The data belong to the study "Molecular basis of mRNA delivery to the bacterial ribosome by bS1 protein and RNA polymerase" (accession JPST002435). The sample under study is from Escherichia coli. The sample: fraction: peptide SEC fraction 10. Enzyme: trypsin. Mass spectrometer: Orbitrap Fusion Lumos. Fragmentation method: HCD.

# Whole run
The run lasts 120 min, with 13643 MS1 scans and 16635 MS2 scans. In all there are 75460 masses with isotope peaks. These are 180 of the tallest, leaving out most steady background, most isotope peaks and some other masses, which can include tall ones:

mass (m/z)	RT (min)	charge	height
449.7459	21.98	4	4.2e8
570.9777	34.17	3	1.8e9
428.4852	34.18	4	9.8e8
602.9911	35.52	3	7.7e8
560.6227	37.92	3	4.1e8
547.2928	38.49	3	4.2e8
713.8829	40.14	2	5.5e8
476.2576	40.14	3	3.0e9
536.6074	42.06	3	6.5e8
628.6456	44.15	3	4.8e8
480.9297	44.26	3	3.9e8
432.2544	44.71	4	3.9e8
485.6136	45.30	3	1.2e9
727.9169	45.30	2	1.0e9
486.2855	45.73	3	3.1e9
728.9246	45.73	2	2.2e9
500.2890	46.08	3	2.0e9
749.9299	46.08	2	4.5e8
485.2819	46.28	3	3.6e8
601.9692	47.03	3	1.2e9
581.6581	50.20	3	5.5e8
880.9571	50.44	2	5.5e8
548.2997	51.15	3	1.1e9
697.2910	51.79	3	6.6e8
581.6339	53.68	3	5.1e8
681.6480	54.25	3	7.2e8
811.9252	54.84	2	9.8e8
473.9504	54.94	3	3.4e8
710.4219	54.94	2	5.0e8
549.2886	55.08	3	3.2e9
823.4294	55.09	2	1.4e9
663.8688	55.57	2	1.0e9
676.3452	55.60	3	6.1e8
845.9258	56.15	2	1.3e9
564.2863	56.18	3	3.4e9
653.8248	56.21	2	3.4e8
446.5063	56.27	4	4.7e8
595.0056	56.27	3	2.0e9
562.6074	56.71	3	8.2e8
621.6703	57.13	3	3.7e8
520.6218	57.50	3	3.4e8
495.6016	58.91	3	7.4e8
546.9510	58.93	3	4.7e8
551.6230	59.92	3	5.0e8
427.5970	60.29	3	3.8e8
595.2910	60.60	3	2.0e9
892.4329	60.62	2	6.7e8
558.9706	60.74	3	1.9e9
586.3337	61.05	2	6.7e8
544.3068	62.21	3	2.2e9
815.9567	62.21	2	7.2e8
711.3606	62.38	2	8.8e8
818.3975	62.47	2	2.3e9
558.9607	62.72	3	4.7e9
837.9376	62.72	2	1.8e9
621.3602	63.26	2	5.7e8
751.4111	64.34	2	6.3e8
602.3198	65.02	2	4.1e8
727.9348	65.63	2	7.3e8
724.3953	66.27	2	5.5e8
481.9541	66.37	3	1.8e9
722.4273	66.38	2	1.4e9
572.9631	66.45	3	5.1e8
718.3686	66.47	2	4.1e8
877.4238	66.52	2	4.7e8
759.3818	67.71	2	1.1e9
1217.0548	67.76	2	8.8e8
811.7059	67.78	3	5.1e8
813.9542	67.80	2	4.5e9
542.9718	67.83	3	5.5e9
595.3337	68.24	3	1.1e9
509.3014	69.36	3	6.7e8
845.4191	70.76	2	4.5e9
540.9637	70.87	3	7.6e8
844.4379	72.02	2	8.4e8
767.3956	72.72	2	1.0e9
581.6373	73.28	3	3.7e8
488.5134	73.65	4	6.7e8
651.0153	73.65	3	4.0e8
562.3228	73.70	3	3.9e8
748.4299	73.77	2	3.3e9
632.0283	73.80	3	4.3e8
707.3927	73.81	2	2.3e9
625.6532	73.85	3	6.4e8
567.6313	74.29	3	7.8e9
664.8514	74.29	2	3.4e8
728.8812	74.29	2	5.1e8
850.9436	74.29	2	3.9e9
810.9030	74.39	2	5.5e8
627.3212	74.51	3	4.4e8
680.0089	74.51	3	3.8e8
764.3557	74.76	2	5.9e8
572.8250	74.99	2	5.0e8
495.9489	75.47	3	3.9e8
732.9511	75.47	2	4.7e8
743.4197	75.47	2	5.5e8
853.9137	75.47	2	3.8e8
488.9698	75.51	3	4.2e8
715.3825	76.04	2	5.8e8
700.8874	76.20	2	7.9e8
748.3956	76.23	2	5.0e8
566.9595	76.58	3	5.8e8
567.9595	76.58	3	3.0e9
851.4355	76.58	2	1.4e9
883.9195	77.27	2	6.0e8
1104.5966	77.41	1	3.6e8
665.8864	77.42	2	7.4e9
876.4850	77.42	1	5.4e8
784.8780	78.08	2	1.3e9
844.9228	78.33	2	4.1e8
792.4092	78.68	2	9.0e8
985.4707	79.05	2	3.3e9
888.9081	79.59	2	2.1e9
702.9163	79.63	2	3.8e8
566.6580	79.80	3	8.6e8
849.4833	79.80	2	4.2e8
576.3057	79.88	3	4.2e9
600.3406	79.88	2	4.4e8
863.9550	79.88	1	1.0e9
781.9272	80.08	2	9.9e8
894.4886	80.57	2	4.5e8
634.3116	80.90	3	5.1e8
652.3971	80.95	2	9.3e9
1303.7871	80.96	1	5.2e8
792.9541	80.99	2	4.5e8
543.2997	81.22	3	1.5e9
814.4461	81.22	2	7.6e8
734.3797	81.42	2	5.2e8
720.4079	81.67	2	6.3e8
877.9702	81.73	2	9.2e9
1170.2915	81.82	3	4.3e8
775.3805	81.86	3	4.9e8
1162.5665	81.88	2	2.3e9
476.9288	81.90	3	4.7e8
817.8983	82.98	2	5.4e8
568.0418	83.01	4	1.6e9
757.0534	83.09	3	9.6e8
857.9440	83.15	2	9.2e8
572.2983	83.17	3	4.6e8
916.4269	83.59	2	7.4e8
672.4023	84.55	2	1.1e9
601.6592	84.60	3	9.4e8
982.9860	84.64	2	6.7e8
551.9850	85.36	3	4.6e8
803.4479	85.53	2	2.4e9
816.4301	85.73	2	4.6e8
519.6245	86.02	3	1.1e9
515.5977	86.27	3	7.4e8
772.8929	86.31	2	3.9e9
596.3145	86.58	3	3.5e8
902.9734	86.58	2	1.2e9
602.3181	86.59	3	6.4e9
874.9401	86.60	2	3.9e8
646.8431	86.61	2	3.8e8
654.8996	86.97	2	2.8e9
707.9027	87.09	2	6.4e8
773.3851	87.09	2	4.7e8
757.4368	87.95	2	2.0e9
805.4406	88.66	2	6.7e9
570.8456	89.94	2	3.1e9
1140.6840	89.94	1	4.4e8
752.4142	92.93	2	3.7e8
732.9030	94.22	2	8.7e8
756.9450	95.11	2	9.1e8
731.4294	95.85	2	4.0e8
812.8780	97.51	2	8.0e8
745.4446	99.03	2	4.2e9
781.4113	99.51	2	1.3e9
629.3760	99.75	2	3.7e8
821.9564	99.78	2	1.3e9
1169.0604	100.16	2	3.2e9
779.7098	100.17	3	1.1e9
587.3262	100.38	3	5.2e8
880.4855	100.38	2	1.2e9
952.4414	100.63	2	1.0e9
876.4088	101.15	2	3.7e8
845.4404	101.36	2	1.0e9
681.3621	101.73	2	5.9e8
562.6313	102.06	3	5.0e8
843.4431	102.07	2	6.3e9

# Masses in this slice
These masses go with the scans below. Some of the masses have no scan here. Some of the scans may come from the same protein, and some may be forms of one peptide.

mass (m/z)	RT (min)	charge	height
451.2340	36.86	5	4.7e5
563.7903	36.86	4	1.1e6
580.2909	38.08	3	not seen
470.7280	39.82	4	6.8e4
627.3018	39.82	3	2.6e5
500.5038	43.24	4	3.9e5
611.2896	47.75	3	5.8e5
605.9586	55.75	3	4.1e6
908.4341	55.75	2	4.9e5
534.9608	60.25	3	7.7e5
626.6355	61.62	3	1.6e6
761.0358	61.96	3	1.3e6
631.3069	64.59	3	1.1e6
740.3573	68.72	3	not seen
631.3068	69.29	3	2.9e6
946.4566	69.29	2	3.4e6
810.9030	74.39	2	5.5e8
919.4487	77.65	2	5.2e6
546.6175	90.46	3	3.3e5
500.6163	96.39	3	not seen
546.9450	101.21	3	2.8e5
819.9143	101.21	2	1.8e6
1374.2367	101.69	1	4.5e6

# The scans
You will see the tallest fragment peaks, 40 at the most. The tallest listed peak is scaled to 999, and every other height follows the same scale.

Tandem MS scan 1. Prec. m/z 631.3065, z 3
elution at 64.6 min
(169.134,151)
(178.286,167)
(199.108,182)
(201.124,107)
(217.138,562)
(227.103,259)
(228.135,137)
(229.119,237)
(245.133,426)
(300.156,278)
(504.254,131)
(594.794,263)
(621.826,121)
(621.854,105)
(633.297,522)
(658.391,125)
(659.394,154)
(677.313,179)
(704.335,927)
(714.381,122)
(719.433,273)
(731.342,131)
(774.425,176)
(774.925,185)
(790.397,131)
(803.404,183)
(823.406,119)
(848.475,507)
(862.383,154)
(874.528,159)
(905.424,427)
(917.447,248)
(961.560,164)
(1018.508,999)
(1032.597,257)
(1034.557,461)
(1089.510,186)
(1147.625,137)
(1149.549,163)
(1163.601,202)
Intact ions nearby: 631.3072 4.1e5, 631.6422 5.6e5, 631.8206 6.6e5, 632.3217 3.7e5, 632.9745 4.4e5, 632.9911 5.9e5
ID: unassigned

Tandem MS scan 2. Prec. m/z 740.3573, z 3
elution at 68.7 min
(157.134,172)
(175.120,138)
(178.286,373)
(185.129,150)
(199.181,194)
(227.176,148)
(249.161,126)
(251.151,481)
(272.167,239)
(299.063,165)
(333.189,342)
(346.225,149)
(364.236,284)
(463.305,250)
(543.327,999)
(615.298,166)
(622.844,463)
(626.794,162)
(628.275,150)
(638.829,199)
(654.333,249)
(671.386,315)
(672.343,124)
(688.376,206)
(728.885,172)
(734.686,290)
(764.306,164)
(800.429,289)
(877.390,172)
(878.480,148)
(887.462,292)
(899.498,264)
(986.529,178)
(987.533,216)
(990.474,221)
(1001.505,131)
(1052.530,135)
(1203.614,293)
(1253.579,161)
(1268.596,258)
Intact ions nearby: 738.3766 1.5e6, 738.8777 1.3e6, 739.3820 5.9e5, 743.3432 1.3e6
ID: FDGNAC[Carbamidomethyl]VLLNNNSEQPIGTR
Confidence: 99%
Matched peaks: 175.120 (y1) | 272.167 (y5^2+) | 333.189 (y3) | 543.327 (y5) | 615.298 (y11^2+) | 671.386 (y6) | 734.686 (parent-NH3^3+) | 764.306 (b7) | 800.429 (y7) | 877.390 (b8) | 887.462 (y8) | 990.474 (b9) | 1001.505 (y9)

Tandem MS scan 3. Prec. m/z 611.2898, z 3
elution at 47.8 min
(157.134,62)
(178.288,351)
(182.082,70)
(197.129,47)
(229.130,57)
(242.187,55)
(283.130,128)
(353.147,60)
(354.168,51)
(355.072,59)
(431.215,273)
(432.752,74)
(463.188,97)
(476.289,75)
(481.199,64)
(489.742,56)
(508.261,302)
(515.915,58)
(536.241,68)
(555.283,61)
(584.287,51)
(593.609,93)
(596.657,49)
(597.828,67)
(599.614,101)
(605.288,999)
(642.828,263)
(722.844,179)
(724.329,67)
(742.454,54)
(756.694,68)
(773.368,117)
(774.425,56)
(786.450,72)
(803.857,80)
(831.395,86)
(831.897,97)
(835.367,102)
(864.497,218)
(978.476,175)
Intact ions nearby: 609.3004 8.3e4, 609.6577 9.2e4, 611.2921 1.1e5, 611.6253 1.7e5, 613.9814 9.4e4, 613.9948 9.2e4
ID: QGTTC[Carbamidomethyl]C[Carbamidomethyl]M[Oxidation]IPHLQIEK
Confidence: 90%
Matched peaks: 432.752 (y7^2+) | 515.915 (y12^3+) | 605.288 (parent-H2O^3+) | 642.828 (y10^2+) | 722.844 (y11^2+) | 773.368 (y12^2+) | 864.497 (y7)

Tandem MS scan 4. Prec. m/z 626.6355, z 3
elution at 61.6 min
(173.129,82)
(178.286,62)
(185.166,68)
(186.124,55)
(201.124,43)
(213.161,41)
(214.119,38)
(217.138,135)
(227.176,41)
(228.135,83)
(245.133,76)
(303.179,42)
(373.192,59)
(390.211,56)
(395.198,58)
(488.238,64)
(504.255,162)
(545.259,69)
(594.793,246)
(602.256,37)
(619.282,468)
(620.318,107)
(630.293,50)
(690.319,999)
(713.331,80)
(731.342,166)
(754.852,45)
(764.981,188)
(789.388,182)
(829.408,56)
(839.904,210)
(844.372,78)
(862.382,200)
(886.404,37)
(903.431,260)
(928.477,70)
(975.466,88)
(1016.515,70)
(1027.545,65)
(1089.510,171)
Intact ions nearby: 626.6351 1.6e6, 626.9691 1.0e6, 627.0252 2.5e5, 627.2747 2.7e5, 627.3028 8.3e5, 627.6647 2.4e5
ID: MIQEQTMLNVADNSGAR
Confidence: 99%
Matched peaks: 186.124 (int. NV-CO) | 214.119 (int. NV) | 217.138 (a2) | 228.135 (int. LN) | 245.133 (b2) | 303.179 (y3) | 373.192 (b3) | 390.211 (y4) | 395.198 (y8^2+) | 504.255 (y5) | 545.259 (y15^3+) | 602.256 (y6-NH3) | 619.282 (y6) | 630.293 (b5) | 690.319 (y7) | 713.331 (b6-H2O) | 731.342 (b6) | 789.388 (y8) | 844.372 (b7-H2O) | 862.382 (b7) | 886.404 (y9-NH3) | 903.431 (y9) | 975.466 (b8) | 1016.515 (y10) | 1089.510 (b9)

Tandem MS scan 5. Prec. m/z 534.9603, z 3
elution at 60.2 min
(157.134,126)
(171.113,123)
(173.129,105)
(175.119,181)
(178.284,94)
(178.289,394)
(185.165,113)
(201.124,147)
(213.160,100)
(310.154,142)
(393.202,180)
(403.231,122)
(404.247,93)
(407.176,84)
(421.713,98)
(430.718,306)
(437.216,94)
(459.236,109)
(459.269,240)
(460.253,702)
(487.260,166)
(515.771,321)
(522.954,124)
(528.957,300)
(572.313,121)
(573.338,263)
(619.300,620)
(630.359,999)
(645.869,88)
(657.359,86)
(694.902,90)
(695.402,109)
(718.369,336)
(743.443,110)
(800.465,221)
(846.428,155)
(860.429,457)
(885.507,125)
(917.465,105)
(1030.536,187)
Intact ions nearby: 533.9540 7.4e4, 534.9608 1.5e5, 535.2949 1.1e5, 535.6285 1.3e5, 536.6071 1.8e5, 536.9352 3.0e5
ID: LSTALTVAQVC[Carbamidomethyl]GVQR
Confidence: 99%
Matched peaks: 173.129 (a2) | 175.119 (y1) | 201.124 (b2) | 310.154 (y5^2+) | 459.236 (y8^2+) | 459.269 (y4) | 528.957 (parent-H2O^3+) | 619.300 (y5) | 718.369 (y6) | 846.428 (y7) | 885.507 (b9) | 917.465 (y8)

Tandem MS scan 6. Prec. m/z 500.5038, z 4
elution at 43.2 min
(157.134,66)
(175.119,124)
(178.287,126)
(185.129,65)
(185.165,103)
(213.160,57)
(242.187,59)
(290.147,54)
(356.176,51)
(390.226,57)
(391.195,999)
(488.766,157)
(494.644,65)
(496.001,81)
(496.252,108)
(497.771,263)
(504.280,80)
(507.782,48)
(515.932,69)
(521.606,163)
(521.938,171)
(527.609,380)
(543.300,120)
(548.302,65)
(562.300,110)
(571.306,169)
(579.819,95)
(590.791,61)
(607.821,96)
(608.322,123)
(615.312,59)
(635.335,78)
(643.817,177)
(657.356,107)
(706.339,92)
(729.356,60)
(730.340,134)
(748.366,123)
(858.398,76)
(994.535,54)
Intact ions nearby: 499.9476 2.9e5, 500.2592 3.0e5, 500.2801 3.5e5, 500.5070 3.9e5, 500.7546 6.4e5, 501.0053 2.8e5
ID: IKHTAIDGGTFQN[Ammonia-loss]EITDR
Confidence: 75%
Matched peaks: 157.134 (int. AI-CO) | 175.119 (y1) | 185.129 (int. AI) | 242.187 (b2) | 290.147 (y2) | 390.226 (b7^2+) | 391.195 (y3) | 488.766 (b10-H2O^2+) | 496.001 (parent-H2O^4+) | 496.252 (parent-NH3^4+) | 497.771 (b10^2+) | 504.280 (y4) | 562.300 (b11-H2O^2+) | 571.306 (b11^2+) | 615.312 (y5-H2O) | 635.335 (b12^2+) | 730.340 (y6) | 748.366 (b14^2+) | 858.398 (y7) | 994.535 (b10)

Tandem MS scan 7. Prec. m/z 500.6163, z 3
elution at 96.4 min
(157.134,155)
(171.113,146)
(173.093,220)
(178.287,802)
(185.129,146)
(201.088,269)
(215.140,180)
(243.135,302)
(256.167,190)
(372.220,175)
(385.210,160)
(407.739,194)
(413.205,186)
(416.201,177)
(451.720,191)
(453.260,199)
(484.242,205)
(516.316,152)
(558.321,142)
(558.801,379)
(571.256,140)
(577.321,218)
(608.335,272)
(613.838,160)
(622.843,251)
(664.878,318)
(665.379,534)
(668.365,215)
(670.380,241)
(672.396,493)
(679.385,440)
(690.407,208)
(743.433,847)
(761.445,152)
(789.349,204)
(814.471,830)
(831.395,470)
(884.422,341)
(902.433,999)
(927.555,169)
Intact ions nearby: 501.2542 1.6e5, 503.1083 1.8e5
ID: unidentified

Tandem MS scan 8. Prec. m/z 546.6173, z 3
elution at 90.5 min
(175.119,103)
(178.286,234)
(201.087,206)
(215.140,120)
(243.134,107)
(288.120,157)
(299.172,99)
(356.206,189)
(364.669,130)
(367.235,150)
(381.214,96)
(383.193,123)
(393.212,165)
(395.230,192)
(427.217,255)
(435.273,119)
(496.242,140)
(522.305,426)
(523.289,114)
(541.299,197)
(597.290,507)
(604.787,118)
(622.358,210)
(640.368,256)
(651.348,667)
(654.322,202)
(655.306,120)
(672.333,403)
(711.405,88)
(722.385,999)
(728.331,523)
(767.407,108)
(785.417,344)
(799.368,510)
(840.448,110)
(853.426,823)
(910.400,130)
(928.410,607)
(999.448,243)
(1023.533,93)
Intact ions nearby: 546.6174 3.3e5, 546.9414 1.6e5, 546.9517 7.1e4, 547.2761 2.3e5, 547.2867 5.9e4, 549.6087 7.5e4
ID: NGSTAIAGIMAESFLR
Confidence: 99%
Matched peaks: 175.119 (y1) | 201.087 (int. AE) | 288.120 (int. AES) | 427.217 (y7^2+) | 435.273 (y3) | 522.305 (y4) | 651.348 (y5) | 654.322 (b8-H2O) | 655.306 (b8-NH3) | 672.333 (b8) | 722.385 (y6) | 767.407 (b9-H2O) | 785.417 (b9) | 853.426 (y7) | 1023.533 (y9)
Likely interfering peptide: ELAVQVAEAMTDFSK, charge 3, m/z 546.94; its peaks: 243.134 (b2) | 381.214 (y3) | 496.242 (y4) | 541.299 (b5) | 597.290 (y5) | 640.368 (b6) | 711.405 (b7) | 728.331 (y6) | 799.368 (y7) | 840.448 (b8) | 928.410 (y8) | 999.448 (y9)

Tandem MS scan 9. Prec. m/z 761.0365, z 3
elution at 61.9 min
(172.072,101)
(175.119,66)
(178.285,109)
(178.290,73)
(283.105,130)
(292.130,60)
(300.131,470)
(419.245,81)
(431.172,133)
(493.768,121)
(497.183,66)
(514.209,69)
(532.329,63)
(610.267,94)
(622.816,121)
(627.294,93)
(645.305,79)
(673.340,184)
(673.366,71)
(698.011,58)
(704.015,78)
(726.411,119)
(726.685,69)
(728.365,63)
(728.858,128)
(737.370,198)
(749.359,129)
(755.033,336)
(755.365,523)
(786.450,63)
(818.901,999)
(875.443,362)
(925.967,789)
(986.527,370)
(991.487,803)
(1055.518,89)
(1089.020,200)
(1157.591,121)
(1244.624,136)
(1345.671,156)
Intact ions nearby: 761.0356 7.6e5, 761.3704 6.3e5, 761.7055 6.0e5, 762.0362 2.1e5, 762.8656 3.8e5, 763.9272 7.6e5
ID: NGQMTIYQTSGNPYGHIIMR
Confidence: 99%
Matched peaks: 172.072 (b2) | 175.119 (y1) | 283.105 (b3-NH3) | 292.130 (int. YQ) | 300.131 (b3) | 419.245 (y3) | 431.172 (b4) | 493.768 (y8^2+) | 514.209 (b5-H2O) | 532.329 (y4) | 622.816 (y11^2+) | 627.294 (b6-H2O) | 645.305 (b6) | 673.340 (y12^2+) | 704.015 (y18^3+) | 726.411 (y6) | 728.365 (y13-H2O^2+) | 728.858 (y13-NH3^2+) | 737.370 (y13^2+) | 755.033 (parent-H2O^3+) | 755.365 (parent-NH3^3+) | 818.901 (y14^2+) | 875.443 (y15^2+) | 925.967 (y16^2+) | 986.527 (y8) | 991.487 (y17^2+) | 1055.518 (y18^2+) | 1157.591 (y10) | 1244.624 (y11) | 1345.671 (y12)

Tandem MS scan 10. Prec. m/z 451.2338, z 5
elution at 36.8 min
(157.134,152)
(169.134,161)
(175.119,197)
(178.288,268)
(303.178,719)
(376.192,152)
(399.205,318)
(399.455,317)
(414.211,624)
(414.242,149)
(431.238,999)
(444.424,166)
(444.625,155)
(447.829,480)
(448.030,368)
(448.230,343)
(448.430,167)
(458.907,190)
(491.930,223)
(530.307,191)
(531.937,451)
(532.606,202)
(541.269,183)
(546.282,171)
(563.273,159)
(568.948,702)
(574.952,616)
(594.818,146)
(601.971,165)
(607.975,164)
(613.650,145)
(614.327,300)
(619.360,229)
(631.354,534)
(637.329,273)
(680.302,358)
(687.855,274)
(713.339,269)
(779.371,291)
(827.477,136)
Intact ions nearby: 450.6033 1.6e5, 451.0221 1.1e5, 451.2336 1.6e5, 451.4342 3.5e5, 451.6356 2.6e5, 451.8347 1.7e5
ID: ALHDENVVWHSHPVTVQQR
Confidence: 99%
Matched peaks: 157.134 (a2) | 175.119 (y1) | 303.178 (y2) | 414.211 (y3-NH3) | 414.242 (y7^2+) | 431.238 (y3) | 447.829 (parent-NH3^5+) | 448.030 (parent-NH3^5+ isotope) | 448.230 (parent-NH3^5+ 2nd isotope) | 448.430 (parent-NH3^5+ 3rd isotope) | 458.907 (y11^3+) | 491.930 (y12^3+) | 530.307 (y4) | 541.269 (b14^3+) | 574.952 (b15^3+) | 594.818 (y10^2+) | 607.975 (b16^3+) | 614.327 (y5-NH3) | 631.354 (y5) | 680.302 (b6) | 687.855 (y11^2+) | 713.339 (b12^2+) | 779.371 (b7) | 827.477 (y7)

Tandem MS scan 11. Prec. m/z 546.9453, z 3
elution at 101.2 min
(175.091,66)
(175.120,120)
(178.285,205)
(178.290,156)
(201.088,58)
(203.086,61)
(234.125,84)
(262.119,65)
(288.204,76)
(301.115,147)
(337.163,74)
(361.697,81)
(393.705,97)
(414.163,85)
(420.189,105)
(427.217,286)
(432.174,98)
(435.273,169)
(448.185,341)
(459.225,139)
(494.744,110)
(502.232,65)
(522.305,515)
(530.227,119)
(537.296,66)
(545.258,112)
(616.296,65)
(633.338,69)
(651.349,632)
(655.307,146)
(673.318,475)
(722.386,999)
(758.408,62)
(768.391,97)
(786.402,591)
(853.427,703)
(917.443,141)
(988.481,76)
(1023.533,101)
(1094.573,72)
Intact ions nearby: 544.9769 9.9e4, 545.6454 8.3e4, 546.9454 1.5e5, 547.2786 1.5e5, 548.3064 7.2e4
Relative to scan 8, the neutral mass is about 0.98 Da heavier. Shared peaks include that scan's y1, y3, y4, y5, y6, y7, y7^2+ and y9. Moved by the same mass: scan 8's b8 to 673.318, b9 to 786.402.
ID: N[Deamidated]GSTAIAGIMAESFLR
Confidence: 98%
Matched peaks: 175.091 (int. MA-CO) | 175.120 (y1) | 201.088 (int. AE) | 203.086 (int. MA) | 288.204 (y2) | 361.697 (y6^2+) | 414.163 (b5-H2O) | 427.217 (y7^2+) | 432.174 (b5) | 435.273 (y3) | 522.305 (y4) | 545.258 (b6) | 616.296 (b7) | 633.338 (y5-H2O) | 651.349 (y5) | 655.307 (b8-H2O) | 673.318 (b8) | 722.386 (y6) | 758.408 (a9) | 768.391 (b9-H2O) | 786.402 (b9) | 853.427 (y7) | 917.443 (b10) | 988.481 (b11) | 1023.533 (y9) | 1094.573 (y10)

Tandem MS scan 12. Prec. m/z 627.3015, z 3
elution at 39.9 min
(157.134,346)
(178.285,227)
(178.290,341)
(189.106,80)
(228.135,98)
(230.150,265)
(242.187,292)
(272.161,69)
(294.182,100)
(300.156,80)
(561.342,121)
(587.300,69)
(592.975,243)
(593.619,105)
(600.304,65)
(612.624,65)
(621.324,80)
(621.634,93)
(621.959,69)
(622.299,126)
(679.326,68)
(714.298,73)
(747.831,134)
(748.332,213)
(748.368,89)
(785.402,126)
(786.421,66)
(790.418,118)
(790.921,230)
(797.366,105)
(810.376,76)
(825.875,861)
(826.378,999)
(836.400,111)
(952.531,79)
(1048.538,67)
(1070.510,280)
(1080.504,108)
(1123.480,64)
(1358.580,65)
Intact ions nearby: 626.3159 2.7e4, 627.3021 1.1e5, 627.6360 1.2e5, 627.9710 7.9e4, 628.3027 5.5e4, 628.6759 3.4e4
ID: TKGVTYC[Carbamidomethyl]PHC[Carbamidomethyl]DGPLFK
Confidence: 90%
Matched peaks: 230.150 (b2) | 294.182 (y2) | 561.342 (y5) | 593.619 (y15^3+) | 747.831 (y12^2+) | 748.332 (y12^2+ isotope) | 797.366 (y13^2+) | 810.376 (b7) | 825.875 (y14^2+) | 826.378 (y14^2+ isotope) | 836.400 (y7) | 1070.510 (y9)

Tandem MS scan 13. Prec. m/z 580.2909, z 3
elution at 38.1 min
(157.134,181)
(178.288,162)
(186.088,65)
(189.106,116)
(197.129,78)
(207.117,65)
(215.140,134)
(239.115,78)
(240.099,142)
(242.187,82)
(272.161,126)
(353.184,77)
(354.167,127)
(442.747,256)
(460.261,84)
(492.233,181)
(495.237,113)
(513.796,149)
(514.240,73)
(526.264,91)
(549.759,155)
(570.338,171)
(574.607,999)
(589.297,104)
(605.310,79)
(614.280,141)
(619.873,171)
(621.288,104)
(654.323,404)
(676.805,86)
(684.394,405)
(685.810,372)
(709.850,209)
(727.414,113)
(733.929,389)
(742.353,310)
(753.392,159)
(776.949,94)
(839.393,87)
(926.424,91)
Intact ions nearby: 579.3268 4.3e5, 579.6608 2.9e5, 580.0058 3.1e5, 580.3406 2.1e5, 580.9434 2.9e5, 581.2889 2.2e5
ID: no reliable match

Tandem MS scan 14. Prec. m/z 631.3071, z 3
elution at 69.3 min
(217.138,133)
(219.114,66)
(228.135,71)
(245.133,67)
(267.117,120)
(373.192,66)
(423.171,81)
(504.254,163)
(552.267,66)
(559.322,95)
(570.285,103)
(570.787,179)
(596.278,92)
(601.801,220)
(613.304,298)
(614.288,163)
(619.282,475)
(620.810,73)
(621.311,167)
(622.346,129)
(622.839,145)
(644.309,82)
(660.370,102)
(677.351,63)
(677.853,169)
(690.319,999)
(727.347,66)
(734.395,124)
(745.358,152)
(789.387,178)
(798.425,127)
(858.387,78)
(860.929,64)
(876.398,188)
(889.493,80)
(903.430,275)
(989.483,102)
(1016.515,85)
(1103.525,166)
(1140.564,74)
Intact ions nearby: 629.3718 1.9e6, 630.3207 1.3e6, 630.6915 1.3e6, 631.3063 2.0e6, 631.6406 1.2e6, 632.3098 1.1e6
Against scan 4, this peptide measures about 14.01 Da heavier. Recurring here: that scan's b2, b3, y5, y6, y7, y8, y9 and y10. Moved by the same mass: that scan's b5 to 644.309, b6 to 745.358, b7 to 876.398, b8 to 989.483, b9 to 1103.525.
ID: MIQE[Methyl]QTMLNVADNSGAR
Confidence: 85%
Matched peaks: 217.138 (a2) | 228.135 (int. LN) | 245.133 (b2) | 373.192 (b3) | 504.254 (y5) | 619.282 (y6) | 644.309 (b5) | 690.319 (y7) | 727.347 (b6-H2O) | 745.358 (b6) | 789.387 (y8) | 858.387 (b7-H2O) | 876.398 (b7) | 903.430 (y9) | 989.483 (b8) | 1016.515 (y10) | 1103.525 (b9)

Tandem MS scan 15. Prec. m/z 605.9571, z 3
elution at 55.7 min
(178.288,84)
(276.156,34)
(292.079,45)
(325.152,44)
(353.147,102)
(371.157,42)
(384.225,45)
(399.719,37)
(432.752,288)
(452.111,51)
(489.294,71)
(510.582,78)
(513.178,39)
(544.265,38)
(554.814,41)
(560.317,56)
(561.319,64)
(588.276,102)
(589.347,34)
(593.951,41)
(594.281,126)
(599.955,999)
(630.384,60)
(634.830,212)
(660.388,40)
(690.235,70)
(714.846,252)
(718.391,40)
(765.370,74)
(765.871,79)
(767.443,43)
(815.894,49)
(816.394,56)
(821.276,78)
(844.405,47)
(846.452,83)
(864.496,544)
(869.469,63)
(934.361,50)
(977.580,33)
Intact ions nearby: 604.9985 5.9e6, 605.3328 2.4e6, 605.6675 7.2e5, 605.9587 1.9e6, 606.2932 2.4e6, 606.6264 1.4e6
Against scan 3, this peptide measures about 16.00 Da lighter. Recurring here: that scan's y7 and y7^2+. Shifted by that mass, divided by the ion's charge: that scan's y10^2+ to 634.830, y11^2+ to 714.846, y12^2+ to 765.370, y12^3+ to 510.582.
ID: QGTTC[Carbamidomethyl]C[Carbamidomethyl]MIPHLQIEK
Confidence: 99%
Matched peaks: 276.156 (y2) | 292.079 (int. C[Carbamidomethyl]M) | 371.157 (b4-NH3) | 384.225 (y6^2+) | 432.752 (y7^2+) | 452.111 (int. C[Carbamidomethyl]C[Carbamidomethyl]M) | 489.294 (y8^2+) | 510.582 (y12^3+) | 544.265 (y13^3+) | 554.814 (y9^2+) | 589.347 (int. PHLQI) | 599.955 (parent-H2O^3+) | 630.384 (y5) | 634.830 (y10^2+) | 690.235 (b6-H2O) | 714.846 (y11^2+) | 718.391 (int. PHLQIE) | 765.370 (y12^2+) | 765.871 (y12^2+ isotope) | 767.443 (y6) | 815.894 (y13^2+) | 816.394 (y13^2+ isotope) | 821.276 (b7-H2O) | 844.405 (y14^2+) | 864.496 (y7) | 934.361 (b8-H2O) | 977.580 (y8)

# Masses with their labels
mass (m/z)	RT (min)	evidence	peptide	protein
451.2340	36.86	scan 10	ALHDENVVWHSHPVTVQQR	cysC
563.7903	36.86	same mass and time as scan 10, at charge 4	ALHDENVVWHSHPVTVQQR	cysC
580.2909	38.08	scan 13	no label	-
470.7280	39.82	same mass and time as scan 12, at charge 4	TKGVTYC[Carbamidomethyl]PHC[Carbamidomethyl]DGPLFK	ahpF
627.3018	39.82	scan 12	TKGVTYC[Carbamidomethyl]PHC[Carbamidomethyl]DGPLFK	ahpF
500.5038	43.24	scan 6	IKHTAIDGGTFQN[Ammonia-loss]EITDR (uncertain)	ahpF, if the peptide is right
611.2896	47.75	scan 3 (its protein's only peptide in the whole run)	QGTTC[Carbamidomethyl]C[Carbamidomethyl]M[Oxidation]IPHLQIEK	argP (rests on one peptide)
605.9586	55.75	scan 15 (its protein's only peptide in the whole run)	QGTTC[Carbamidomethyl]C[Carbamidomethyl]MIPHLQIEK	argP (rests on one peptide)
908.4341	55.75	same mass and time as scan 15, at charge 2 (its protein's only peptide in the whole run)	QGTTC[Carbamidomethyl]C[Carbamidomethyl]MIPHLQIEK	argP (rests on one peptide)
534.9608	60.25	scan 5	LSTALTVAQVC[Carbamidomethyl]GVQR	yciW
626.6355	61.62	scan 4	MIQEQTMLNVADNSGAR	rplN
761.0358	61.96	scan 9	NGQMTIYQTSGNPYGHIIMR	aroH
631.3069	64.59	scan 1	no label	-
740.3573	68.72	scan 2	FDGNAC[Carbamidomethyl]VLLNNNSEQPIGTR	rplN
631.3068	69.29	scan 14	MIQE[Methyl]QTMLNVADNSGAR	rplN
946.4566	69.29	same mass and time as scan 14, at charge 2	MIQE[Methyl]QTMLNVADNSGAR	rplN
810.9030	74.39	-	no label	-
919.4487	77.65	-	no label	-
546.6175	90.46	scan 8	NGSTAIAGIMAESFLR	aroH
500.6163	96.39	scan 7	no label	-
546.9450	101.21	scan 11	N[Deamidated]GSTAIAGIMAESFLR	aroH
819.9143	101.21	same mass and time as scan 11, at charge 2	N[Deamidated]GSTAIAGIMAESFLR	aroH
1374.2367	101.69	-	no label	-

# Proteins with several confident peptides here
- Scans 2, 4 and 14: 2 peptides of Large ribosomal subunit protein uL14 (rplN, P0ADY5). These scans cover residues 1-17 and 79-98 of its 123 residues.
- Scans 8, 9 and 11: 2 peptides of Phospho-2-dehydro-3-deoxyheptonate aldolase, Trp-sensitive (aroH, Q8X5W4). These scans cover residues 214-233 and 290-305 of its 348 residues.